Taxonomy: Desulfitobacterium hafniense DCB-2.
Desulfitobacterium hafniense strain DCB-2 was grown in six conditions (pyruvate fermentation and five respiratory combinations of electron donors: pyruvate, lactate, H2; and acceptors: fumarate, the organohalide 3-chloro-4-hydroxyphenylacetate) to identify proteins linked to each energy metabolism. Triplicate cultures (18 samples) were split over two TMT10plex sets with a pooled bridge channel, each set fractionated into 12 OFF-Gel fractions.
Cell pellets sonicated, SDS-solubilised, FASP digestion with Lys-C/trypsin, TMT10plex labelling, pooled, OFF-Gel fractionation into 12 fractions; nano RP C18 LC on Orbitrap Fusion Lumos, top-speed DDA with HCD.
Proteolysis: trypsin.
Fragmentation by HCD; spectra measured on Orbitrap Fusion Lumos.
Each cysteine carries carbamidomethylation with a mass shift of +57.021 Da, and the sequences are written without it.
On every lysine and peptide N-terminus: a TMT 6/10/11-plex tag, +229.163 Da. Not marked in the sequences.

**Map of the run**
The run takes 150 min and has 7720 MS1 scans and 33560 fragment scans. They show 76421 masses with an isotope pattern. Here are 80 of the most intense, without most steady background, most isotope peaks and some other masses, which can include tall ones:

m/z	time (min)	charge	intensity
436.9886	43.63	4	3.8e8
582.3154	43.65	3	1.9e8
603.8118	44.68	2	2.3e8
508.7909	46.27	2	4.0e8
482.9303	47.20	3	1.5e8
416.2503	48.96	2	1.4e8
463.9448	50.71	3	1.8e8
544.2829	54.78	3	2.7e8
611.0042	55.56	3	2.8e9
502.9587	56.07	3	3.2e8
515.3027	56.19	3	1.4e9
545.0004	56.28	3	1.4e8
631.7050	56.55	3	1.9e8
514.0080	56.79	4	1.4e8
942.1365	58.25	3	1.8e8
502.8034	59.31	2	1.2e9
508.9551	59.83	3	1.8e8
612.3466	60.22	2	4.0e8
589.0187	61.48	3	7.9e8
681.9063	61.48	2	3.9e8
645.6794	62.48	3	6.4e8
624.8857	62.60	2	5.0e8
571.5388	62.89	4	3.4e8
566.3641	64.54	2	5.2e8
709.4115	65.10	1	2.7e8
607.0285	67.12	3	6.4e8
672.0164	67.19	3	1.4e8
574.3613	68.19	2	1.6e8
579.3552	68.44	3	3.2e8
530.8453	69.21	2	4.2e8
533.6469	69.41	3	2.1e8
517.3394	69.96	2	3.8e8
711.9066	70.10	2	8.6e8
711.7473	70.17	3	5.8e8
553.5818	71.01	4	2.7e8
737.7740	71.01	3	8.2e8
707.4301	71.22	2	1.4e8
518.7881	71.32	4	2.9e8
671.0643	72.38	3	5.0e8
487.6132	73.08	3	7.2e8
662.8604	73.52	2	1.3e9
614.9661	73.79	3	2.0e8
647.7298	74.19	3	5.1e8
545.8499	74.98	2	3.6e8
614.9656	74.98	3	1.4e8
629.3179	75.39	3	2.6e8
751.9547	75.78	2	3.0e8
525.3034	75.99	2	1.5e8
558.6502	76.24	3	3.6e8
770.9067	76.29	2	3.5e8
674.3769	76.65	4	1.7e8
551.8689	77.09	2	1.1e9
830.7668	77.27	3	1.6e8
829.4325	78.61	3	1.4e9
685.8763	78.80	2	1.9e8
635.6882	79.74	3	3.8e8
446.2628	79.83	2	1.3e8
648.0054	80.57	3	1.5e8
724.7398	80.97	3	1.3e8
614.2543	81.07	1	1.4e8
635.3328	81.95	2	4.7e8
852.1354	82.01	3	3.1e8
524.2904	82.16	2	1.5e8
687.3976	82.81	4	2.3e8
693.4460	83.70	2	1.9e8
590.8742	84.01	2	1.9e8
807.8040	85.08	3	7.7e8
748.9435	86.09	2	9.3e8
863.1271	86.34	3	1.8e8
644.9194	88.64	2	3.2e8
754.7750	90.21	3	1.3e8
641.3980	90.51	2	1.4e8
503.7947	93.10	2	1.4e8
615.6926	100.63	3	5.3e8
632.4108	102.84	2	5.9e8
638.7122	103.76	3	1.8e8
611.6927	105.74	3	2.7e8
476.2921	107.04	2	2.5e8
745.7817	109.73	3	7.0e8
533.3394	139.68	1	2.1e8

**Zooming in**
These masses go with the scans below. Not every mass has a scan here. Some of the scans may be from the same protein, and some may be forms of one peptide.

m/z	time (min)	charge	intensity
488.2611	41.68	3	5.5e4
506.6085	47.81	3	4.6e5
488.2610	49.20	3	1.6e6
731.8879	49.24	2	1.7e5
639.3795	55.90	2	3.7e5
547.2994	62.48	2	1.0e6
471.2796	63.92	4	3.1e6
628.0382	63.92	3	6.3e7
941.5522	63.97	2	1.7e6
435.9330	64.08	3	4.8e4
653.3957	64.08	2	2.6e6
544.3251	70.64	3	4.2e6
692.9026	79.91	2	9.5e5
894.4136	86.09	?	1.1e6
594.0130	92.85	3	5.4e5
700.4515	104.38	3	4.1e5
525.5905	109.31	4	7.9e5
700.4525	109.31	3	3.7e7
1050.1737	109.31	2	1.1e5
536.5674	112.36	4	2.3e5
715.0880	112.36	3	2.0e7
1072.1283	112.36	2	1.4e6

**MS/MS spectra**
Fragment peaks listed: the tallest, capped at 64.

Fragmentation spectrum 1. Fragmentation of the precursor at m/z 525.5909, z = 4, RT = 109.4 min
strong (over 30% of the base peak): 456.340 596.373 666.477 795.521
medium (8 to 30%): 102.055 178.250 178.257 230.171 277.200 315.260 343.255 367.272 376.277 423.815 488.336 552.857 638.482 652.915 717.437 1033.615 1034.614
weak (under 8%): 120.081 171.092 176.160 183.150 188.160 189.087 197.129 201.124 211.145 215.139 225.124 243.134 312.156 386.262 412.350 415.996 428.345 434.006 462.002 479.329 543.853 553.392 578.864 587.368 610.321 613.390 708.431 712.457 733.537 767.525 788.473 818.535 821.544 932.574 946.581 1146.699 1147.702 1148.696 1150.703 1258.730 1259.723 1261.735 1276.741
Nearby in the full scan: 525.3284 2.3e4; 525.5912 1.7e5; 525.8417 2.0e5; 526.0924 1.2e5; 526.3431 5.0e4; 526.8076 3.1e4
Sequence: ILPIEISEELKK
Certainty: very high, 99%
From: DNA gyrase subunit A (gyrA, B8FXX1)
Peak identities: y1 +K 376.277; y2 +K 733.537; y2 2+ 367.272; y3 2+ +L 423.815; y4 2+ +E 488.336; y5 2+ +E 552.857; y6 2+ +S 596.373; y7 2+ +I 652.915; y8 2+ +E 717.437; b1 +I 343.255; b2 +L 456.340; b3 +P 553.392; b4 +I 666.477; b5 +E 795.521; y4-H2O 2+ 479.329; y5-H2O 2+ 543.853; y6-H2O 2+ 587.368; y8-H2O 2+ 708.431; a1 315.260; a2 428.345; a4 638.482; a5 767.525; LP-CO internal 183.150; IS internal 201.124; LP internal 211.145; IE-CO internal 215.139; IE-H2O internal 225.124; IE internal 243.134; imm E 102.055; tag ion 230.171

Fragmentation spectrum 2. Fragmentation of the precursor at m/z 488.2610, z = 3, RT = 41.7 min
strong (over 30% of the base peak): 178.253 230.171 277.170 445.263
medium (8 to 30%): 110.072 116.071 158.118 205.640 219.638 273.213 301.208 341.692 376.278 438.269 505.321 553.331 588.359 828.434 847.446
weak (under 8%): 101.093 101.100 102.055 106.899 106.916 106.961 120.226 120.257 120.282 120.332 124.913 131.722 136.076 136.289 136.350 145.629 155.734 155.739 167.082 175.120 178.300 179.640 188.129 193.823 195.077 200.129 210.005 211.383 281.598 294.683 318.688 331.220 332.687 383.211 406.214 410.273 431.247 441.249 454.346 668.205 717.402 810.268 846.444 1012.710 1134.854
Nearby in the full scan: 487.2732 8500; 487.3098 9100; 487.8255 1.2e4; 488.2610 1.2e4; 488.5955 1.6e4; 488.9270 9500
Sequence: no reliable match

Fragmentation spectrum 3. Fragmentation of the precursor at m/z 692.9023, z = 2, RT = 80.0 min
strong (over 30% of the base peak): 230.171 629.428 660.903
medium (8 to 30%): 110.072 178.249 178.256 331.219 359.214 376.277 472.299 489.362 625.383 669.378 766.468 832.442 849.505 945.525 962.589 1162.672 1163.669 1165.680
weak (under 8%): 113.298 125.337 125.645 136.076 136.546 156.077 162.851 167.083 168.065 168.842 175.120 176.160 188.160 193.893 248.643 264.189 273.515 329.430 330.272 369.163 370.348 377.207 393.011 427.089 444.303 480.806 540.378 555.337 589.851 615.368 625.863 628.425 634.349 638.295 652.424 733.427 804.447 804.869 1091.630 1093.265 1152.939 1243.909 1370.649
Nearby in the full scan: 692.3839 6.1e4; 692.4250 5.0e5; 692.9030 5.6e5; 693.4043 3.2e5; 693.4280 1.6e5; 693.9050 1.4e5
Sequence: ELM[Oxidation]NYIK
Certainty: very high, 99%
From: DNA gyrase subunit A (gyrA, B8FXX1)
Peak identities: y1 +K 376.277; y2 +I 489.362; y3 +Y 652.424; y4 +N 766.468; b1 +E 359.214; b2 +L 472.299; y5-CH4SO 849.505; y6-CH4SO 962.589; b3-CH4SO 555.337; b4-CH4SO 669.378; b5-CH4SO 832.442; b6-CH4SO 945.525; a1 331.219; a2 444.303; prec-CH4SO 2+ 660.903; imm Y 136.076; tag ion 230.171

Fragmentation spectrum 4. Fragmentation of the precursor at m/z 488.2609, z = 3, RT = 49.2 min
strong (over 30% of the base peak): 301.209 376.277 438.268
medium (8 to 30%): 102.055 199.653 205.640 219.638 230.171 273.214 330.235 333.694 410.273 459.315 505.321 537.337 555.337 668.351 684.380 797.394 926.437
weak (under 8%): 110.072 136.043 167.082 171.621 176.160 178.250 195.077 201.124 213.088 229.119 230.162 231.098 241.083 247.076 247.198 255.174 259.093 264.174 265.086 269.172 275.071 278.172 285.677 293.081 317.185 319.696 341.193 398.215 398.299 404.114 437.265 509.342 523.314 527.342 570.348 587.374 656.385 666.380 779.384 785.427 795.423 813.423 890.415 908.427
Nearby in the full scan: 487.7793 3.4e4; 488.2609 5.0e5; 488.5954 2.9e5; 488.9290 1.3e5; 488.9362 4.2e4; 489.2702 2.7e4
Sequence: AHVEEM[Dioxidation]EK
Certainty: high, 90%
From: DNA gyrase subunit A (gyrA, B8FXX1)
Peak identities: y1 +K 376.277; y2 +E 505.321; y3 +M[Dioxidation] 668.351; y4 +E 797.394; y5 +E 926.437; b1 +A 301.209; b2 +H 438.268; b2 2+ 219.638; b3 +V 537.337; b3 2+ 269.172; b4 +E 666.380; b4 2+ 333.694; b5 +E 795.423; b5 2+ 398.215; y4-H2O 779.384; y5-H2O 908.427; a1 273.214; a2 410.273; a3 509.342; VE-CO internal 201.124; VE internal 229.119; EE-CO internal 231.098; EE-H2O internal 241.083; EE internal 259.093; EM[Dioxidation]-CO internal 265.086; EM[Dioxidation]-H2O internal 275.071; EM[Dioxidation] internal 293.081; imm E 102.055; imm H 110.072; tag ion 230.171

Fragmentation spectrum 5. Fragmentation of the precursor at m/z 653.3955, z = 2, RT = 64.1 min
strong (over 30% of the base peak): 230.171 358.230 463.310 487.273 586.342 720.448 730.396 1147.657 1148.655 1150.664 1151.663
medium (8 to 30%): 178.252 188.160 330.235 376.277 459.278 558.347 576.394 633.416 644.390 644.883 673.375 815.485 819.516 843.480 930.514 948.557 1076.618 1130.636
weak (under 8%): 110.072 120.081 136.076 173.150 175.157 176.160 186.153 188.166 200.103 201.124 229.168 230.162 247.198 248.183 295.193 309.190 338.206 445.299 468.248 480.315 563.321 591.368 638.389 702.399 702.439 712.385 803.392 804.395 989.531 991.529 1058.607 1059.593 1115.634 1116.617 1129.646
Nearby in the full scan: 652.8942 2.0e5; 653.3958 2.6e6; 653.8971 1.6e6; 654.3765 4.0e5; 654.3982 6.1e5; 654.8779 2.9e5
Sequence: QEVSGISK
Certainty: very high, 99%
From: DNA gyrase subunit A (gyrA, B8FXX1)
Peak identities: y1 +K 376.277; y2 +S 463.310; y3 +I 576.394; y4 +G 633.416; y5 +S 720.448; y6 +V 819.516; y7 +E 948.557; b1 +Q 358.230; b2 +E 487.273; b3 +V 586.342; b4 +S 673.375; b5 +G 730.396; b6 +I 843.480; b7 +S 930.514; y2-H2O 445.299; y5-H2O 702.439; b5-H2O 712.385; a1 330.235; a2 459.278; a3 558.347; a5 702.399; a6 815.485; prec-H2O 2+ 644.390; prec-NH3 2+ 644.883; IS internal 201.124; tag ion 230.171

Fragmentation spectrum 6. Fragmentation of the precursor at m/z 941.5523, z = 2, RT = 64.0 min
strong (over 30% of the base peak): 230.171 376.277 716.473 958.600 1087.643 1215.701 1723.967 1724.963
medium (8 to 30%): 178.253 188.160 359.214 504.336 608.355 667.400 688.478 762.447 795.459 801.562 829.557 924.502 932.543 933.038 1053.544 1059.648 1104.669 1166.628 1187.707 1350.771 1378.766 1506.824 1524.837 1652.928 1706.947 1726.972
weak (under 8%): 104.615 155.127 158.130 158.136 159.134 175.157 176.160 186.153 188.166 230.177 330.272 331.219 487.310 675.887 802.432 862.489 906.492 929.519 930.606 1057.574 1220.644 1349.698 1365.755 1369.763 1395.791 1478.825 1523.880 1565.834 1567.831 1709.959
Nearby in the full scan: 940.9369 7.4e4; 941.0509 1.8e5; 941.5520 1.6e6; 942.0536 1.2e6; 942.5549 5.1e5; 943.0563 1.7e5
Sequence: EKIEEQYQK
Certainty: very high, 99%
From: DNA gyrase subunit A (gyrA, B8FXX1)
Peak identities: y1 +K 376.277; y2 +Q 504.336; y3 +Y 667.400; y4 +Q 795.459; y5 +E 924.502; y6 +E 1053.544; y7 +I 1166.628; y8 +K 1523.880; y8 2+ 762.447; b1 +E 359.214; b2 +K 716.473; b3 +I 829.557; b4 +E 958.600; b5 +E 1087.643; b6 +Q 1215.701; b6 2+ 608.355; b7 +Y 1378.766; b8 +Q 1506.824; y2-NH3 487.310; y5-H2O 906.492; a1 331.219; a2 688.478; a3 801.562; a4 930.606; a5 1059.648; a6 1187.707; a7 1350.771; a8 1478.825; prec-H2O 2+ 932.543; prec-NH3 2+ 933.038; tag ion 230.171

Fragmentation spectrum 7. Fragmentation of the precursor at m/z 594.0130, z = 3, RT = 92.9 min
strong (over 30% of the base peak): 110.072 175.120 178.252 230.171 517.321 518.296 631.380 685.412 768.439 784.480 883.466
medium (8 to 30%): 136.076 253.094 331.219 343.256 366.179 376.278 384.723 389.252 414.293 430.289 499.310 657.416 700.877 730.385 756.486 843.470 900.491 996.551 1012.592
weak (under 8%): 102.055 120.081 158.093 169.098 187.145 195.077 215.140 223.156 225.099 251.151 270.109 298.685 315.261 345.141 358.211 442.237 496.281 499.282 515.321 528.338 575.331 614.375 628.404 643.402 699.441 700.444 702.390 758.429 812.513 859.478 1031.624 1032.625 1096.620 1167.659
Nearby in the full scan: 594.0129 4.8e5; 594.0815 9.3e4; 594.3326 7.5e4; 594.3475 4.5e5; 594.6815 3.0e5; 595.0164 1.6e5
Sequence: TVSPAVLDHLETLR
Certainty: very high, 99%
From: Formylmethanofuran dehydrogenase subunit E region (Dhaf_2992, B8FYU2)
Peak identities: y1 +R 175.120; y3 +TL 389.252; y4 +E 518.296; y5 +L 631.380; y6 +H 768.439; y6 2+ 384.723; y7 +D 883.466; y7 2+ 442.237; y8 +L 996.551; b1 +T 331.219; b2 +V 430.289; b3 +S 517.321; b4 +P 614.375; b5 +A 685.412; b6 +V 784.480; b8 +LD 1012.592; b9 2+ +H 575.331; y1-NH3 158.093; b3-H2O 499.310; a5 657.416; a6 756.486; PA internal 169.098; TL-CO internal 187.145; TL internal 215.140; HL-CO internal 223.156; DH-CO internal 225.099; HL internal 251.151; DH internal 253.094; LDH internal 366.179; PAVLD internal 496.281; imm E 102.055; imm H 110.072; tag ion 230.171

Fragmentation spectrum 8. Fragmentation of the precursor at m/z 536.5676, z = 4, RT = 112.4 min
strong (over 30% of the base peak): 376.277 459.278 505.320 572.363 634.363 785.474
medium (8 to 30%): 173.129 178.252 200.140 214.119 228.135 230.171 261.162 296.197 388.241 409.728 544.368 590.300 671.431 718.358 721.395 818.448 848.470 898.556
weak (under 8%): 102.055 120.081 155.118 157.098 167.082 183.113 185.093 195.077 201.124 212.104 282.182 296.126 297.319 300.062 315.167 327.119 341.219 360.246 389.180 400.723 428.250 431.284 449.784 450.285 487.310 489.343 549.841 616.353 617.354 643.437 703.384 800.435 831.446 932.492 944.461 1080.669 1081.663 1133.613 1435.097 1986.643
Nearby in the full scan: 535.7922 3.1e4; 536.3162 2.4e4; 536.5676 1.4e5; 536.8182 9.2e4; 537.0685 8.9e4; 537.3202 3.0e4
Sequence: GTALVNLLSINPSEEK
Certainty: very high, 99%
From: DNA gyrase subunit A (gyrA, B8FXX1)
Peak identities: y1 +K 376.277; y2 +E 505.320; y3 +E 634.363; y4 +S 721.395; y5 +P 818.448; y5 2+ 409.728; y6 +N 932.492; b2 +GT 388.241; b3 +A 459.278; b4 +L 572.363; b5 +V 671.431; b6 +N 785.474; b7 +L 898.556; y2-H2O 487.310; y3-H2O 616.353; y4-H2O 703.384; y5-H2O 800.435; y5-H2O 2+ 400.723; b9-H2O 1080.669; a2 360.246; a3 431.284; a4 544.368; a5 643.437; PS-CO internal 157.098; PS-H2O internal 167.082; LS-CO internal 173.129; LS-H2O internal 183.113; PS internal 185.093; NL-CO internal 200.140; LS internal 201.124; NP internal 212.104; VN internal 214.119; NL internal 228.135; SIN internal 315.167; NLL internal 341.219; NLLS internal 428.250; imm E 102.055; tag ion 230.171

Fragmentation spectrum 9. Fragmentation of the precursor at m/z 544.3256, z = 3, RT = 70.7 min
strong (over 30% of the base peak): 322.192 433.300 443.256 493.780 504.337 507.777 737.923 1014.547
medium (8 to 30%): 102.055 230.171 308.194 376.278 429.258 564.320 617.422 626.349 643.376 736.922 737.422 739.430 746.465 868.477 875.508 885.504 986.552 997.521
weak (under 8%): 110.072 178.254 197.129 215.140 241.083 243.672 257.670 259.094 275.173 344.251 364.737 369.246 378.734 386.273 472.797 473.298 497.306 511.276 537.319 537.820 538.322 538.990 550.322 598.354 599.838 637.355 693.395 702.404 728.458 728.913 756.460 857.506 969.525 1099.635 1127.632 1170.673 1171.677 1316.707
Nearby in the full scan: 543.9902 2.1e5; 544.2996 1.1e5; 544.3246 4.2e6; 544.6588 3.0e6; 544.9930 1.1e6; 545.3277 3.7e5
Sequence: RQEIEEIAGK
Certainty: very high, 99%
From: Ferredoxin (Dhaf_1265, B8G1A7)
Peak identities: y1 +K 376.278; y2 +G 433.300; y3 +A 504.337; y4 +I 617.422; y5 +E 746.465; y6 +E 875.508; b1 +R 386.273; b2 2+ +Q 257.670; b3 +E 643.376; b3 2+ 322.192; b4 +I 756.460; b4 2+ 378.734; b5 +E 885.504; b5 2+ 443.256; b6 +E 1014.547; b6 2+ 507.777; b7 +I 1127.632; b7 2+ 564.320; b8 2+ +A 599.838; y5-H2O 728.458; y8-H2O 1099.635; y8-H2O 2+ 550.322; b2-NH3 497.306; b3-NH3 626.349; b4-NH3 739.430; b5-NH3 868.477; b6-NH3 997.521; a5 857.506; a6 986.552; prec-H2O 3+ 538.322; EE-H2O internal 241.083; EE internal 259.094; imm E 102.055; tag ion 230.171

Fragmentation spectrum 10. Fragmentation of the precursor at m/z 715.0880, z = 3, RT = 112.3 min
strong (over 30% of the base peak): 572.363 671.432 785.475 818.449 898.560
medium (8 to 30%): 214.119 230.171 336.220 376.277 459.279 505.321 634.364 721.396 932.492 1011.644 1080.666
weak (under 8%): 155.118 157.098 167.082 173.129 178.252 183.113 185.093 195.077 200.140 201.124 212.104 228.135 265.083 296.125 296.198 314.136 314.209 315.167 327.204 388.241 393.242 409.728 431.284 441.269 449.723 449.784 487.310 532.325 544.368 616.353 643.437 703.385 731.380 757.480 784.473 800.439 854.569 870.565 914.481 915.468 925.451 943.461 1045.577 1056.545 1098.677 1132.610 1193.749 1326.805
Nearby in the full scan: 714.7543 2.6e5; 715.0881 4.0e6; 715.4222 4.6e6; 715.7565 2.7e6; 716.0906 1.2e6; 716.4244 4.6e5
The same neutral mass as scan 8, at another charge and at about the same time. Recurring here: scan 8's b7, y1, y2, y3, y4, y5, y5 2+ and y6.
Sequence: GTALVNLLSINPSEEK
Certainty: very high, 99%
From: DNA gyrase subunit A (gyrA, B8FXX1)
Peak identities: y1 +K 376.277; y2 +E 505.321; y3 +E 634.364; y4 +S 721.396; y5 +P 818.449; y5 2+ 409.728; y6 +N 932.492; y7 +I 1045.577; y8 +S 1132.610; b2 +GT 388.241; b3 +A 459.279; b4 +L 572.363; b5 +V 671.432; b6 +N 785.475; b7 +L 898.560; b8 +L 1011.644; b9 +S 1098.677; y2-H2O 487.310; y3-H2O 616.353; y4-H2O 703.385; y5-H2O 800.439; y6-H2O 914.481; y6-NH3 915.468; b3-H2O 441.269; b9-H2O 1080.666; b10-H2O 1193.749; a3 431.284; a4 544.368; a5 643.437; a6 757.480; a7 870.565; PS-CO internal 157.098; PS-H2O internal 167.082; LS-CO internal 173.129; LS-H2O internal 183.113; PS internal 185.093; NL-CO internal 200.140; LS internal 201.124; NP internal 212.104; VN internal 214.119; NL internal 228.135; PSE-H2O internal 296.125; LLS-H2O internal 296.198; PSE internal 314.136; LLS internal 314.209; SIN internal 315.167; LVN internal 327.204; tag ion 230.171

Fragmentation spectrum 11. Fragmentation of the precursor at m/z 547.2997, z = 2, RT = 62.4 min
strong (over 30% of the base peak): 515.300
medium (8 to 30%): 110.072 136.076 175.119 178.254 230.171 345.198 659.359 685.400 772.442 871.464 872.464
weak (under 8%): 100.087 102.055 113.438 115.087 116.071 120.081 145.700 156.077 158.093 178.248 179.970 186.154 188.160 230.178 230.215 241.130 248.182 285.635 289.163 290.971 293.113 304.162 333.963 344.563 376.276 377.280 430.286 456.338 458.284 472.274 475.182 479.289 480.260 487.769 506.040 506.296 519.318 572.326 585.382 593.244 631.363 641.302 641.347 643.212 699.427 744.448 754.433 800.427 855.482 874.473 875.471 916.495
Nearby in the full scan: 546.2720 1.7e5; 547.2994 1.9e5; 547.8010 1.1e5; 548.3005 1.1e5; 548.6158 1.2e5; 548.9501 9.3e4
Sequence: DINSLM[Oxidation]R
Certainty: high, 85%
Alternative assignments: something else [very low, 15%]
From: Ferredoxin (Dhaf_1265, B8G1A7)
Peak identities: y1 +R 175.119; b1 +D 345.198; b2 +I 458.284; b3 +N 572.326; b4 +S 659.359; b5 +L 772.442; y1-NH3 158.093; y6-CH4SO 685.400; b4-H2O 641.347; b5-H2O 754.433; b6-CH4SO 855.482; a2 430.286; a4 631.363; a5 744.448; prec-CH4SO 2+ 515.300; tag ion 230.171

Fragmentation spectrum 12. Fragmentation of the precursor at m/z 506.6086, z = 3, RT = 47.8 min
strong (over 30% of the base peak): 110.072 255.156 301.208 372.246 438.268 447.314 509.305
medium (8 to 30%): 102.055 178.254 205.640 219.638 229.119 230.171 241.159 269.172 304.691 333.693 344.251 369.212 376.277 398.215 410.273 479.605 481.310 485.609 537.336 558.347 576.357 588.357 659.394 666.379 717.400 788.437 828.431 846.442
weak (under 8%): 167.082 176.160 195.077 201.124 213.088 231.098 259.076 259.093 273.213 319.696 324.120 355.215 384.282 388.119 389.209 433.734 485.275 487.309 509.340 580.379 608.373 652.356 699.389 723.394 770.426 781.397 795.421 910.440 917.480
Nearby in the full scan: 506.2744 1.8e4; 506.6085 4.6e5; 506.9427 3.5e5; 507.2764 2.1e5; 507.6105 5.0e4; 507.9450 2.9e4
Against scan 4, this peptide measures about 55.04 Da heavier. Recurring here: scan 4's b2, b2 2+, b3, b3 2+, b4, b4 2+, b5 and b5 2+. Moved by the same mass: scan 4's y3 to 723.394 (y4 here).
Sequence: AHVEEMEKS
Certainty: high, 95%
From: DNA gyrase subunit A (gyrA, B8FXX1)
Peak identities: y4 723.394; b1 +A 301.208; b2 +H 438.268; b2 2+ 219.638; b3 +V 537.336; b3 2+ 269.172; b4 +E 666.379; b4 2+ 333.693; b5 +E 795.421; b5 2+ 398.215; b5-H2O 2+ 389.209; a1 273.213; a2 410.273; a3 509.340; imm E 102.055; imm H 110.072; tag ion 230.171

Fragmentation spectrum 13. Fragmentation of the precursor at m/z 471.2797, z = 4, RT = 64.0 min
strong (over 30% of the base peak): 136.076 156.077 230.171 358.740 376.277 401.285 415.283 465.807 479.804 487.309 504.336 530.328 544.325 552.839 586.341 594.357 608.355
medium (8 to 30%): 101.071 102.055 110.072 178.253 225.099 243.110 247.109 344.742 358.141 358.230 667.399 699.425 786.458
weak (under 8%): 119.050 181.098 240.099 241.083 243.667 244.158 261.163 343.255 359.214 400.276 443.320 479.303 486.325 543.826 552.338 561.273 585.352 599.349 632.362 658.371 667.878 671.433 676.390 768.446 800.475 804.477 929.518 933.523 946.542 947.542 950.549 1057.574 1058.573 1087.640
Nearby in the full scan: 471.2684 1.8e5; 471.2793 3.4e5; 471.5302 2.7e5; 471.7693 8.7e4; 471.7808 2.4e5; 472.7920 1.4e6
The same neutral mass as scan 6, in a different charge state and at about the same time. Recurring here: scan 6's b1, b5, b6 2+, y1, y2 and y3.
Sequence: EKIEEQYQK
Certainty: very high, 99%
From: DNA gyrase subunit A (gyrA, B8FXX1)
Peak identities: y1 +K 376.277; y2 +Q 504.336; y3 +Y 667.399; b1 +E 359.214; b2 2+ +K 358.740; b3 2+ +I 415.283; b4 2+ +E 479.804; b5 +E 1087.640; b5 2+ 544.325; b6 2+ +Q 608.355; y2-H2O 486.325; y2-NH3 487.309; y2-NH3 2+ 244.158; b6-H2O 2+ 599.349; imm Q 101.071; imm E 102.055; imm Y 136.076; tag ion 230.171

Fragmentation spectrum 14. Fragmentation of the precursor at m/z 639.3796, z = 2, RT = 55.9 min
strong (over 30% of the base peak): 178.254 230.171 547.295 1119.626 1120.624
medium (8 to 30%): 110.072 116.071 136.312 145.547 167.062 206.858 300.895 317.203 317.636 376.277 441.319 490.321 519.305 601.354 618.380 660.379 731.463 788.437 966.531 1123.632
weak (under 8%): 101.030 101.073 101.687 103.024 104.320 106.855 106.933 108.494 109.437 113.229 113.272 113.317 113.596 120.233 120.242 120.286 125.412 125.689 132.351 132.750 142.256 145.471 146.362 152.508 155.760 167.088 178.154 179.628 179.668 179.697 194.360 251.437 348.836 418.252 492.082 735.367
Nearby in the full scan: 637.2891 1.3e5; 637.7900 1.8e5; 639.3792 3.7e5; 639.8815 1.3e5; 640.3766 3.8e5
Sequence: STEIQGGK
Certainty: very high, 99%
From: DNA gyrase subunit A (gyrA, B8FXX1)
Peak identities: y1 +K 376.277; y3 +GG 490.321; y4 +Q 618.380; y5 +I 731.463; b1 +S 317.203; b2 +T 418.252; b3 +E 547.295; b4 +I 660.379; b5 +Q 788.437; y4-NH3 601.354; a3 519.305; tag ion 230.171

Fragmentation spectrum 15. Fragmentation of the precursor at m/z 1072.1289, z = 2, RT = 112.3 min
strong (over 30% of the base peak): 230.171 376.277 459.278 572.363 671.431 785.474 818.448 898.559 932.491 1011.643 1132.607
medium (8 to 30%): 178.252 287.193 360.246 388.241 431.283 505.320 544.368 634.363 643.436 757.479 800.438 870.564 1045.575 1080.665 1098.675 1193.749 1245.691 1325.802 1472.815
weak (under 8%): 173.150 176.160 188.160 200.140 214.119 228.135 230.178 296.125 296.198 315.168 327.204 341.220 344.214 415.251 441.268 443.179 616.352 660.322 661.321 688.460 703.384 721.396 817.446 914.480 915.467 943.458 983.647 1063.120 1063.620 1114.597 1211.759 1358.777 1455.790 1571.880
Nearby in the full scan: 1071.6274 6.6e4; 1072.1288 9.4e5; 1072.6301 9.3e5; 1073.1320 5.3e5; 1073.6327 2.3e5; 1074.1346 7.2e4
The same neutral mass as scan 10, at another charge and at about the same time. Shared peaks include that scan's y1, y2, y3, y4, y5, y6, y7 and y8.
Sequence: GTALVNLLSINPSEEK
Certainty: very high, 99%
From: DNA gyrase subunit A (gyrA, B8FXX1)
Peak identities: y1 +K 376.277; y2 +E 505.320; y3 +E 634.363; y4 +S 721.396; y5 +P 818.448; y6 +N 932.491; y7 +I 1045.575; y8 +S 1132.607; y9 +L 1245.691; y10 +L 1358.777; y11 +N 1472.815; y12 +V 1571.880; b1 +G 287.193; b2 +T 388.241; b3 +A 459.278; b4 +L 572.363; b5 +V 671.431; b6 +N 785.474; b7 +L 898.559; b8 +L 1011.643; b9 +S 1098.675; b10 +I 1211.759; b11 +N 1325.802; y3-H2O 616.352; y4-H2O 703.384; y5-H2O 800.438; y6-H2O 914.480; y6-NH3 915.467; y8-H2O 1114.597; y11-NH3 1455.790; b3-H2O 441.268; b9-H2O 1080.665; b10-H2O 1193.749; a2 360.246; a3 431.283; a4 544.368; a5 643.436; a6 757.479; a7 870.564; a8 983.647; prec-H2O 2+ 1063.120; prec-NH3 2+ 1063.620; NL-CO internal 200.140; VN internal 214.119; NL internal 228.135; SIN internal 315.168; LVN internal 327.204; NLL internal 341.220; PSEE internal 443.179; tag ion 230.171

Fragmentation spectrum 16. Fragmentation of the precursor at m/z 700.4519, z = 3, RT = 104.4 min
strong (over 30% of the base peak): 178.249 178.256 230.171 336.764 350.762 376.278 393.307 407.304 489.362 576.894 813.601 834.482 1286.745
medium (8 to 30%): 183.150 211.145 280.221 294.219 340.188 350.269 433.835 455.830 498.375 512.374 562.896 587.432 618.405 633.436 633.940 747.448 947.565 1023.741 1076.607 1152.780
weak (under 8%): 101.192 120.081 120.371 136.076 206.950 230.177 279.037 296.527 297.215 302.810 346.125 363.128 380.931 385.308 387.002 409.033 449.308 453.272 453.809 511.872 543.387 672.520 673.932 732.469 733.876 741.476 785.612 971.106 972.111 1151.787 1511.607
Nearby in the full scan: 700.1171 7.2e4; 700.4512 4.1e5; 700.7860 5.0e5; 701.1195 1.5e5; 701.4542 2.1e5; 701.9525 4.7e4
Sequence: KILPIEISEELK
Certainty: very high, 99%
From: DNA gyrase subunit A (gyrA, B8FXX1)
Peak identities: y1 +K 376.278; y2 +L 489.362; y3 +E 618.405; y4 +E 747.448; y5 +S 834.482; y6 +I 947.565; y7 +E 1076.607; y9 +PI 1286.745; b1 +K 587.432; b1 2+ 294.219; b2 2+ +I 350.762; b3 +L 813.601; b3 2+ 407.304; b4 2+ +P 455.830; b5 +I 1023.741; b5 2+ 512.374; b6 +E 1152.780; b6 2+ 576.894; b7 2+ +I 633.436; b9 2+ +SE 741.476; b9-H2O 2+ 732.469; a2 672.520; a3 785.612; LP-CO internal 183.150; LP internal 211.145; PIE internal 340.188; SEE internal 346.125; LPIE internal 453.272; tag ion 230.171; b7 2+ isotope 633.940

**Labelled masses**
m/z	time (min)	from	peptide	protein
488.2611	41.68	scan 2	not assigned	-
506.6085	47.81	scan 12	AHVEEMEKS	gyrA
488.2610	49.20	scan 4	AHVEEM[Dioxidation]EK	gyrA
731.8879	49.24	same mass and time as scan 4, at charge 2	AHVEEM[Dioxidation]EK	gyrA
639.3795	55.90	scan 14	STEIQGGK	gyrA
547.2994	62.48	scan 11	DINSLM[Oxidation]R	Ferredoxin (B8G1A7)
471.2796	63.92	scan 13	EKIEEQYQK	gyrA
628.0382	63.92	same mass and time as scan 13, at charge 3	EKIEEQYQK	gyrA
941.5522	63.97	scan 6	EKIEEQYQK	gyrA
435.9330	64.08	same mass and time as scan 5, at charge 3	QEVSGISK	gyrA
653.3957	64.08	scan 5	QEVSGISK	gyrA
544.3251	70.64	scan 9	RQEIEEIAGK	Ferredoxin (B8G1A7)
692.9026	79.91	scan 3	ELM[Oxidation]NYIK	gyrA
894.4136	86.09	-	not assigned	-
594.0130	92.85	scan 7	TVSPAVLDHLETLR	Formylmethanofuran dehydrogenase subunit E region (B8FYU2)
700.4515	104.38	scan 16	KILPIEISEELK	gyrA
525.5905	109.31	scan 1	ILPIEISEELKK	gyrA
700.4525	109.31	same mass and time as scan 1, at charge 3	ILPIEISEELKK	gyrA
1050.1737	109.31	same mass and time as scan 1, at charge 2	ILPIEISEELKK	gyrA
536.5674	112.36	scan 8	GTALVNLLSINPSEEK	gyrA
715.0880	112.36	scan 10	GTALVNLLSINPSEEK	gyrA
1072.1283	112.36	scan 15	GTALVNLLSINPSEEK	gyrA

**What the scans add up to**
- Scans 1, 3, 4, 5, 6, 8, 10, 12, 13, 14, 15 and 16: 9 peptides of DNA gyrase subunit A (gyrA, B8FXX1). These scans cover residues 2-21, 209-215, 248-256, 440-448, 584-599 and 777-784 of its 828 residues.
- Scans 9 and 11: 2 peptides of Ferredoxin (Dhaf_1265, B8G1A7). These scans cover residues 399-405 and 481-490 of its 535 residues.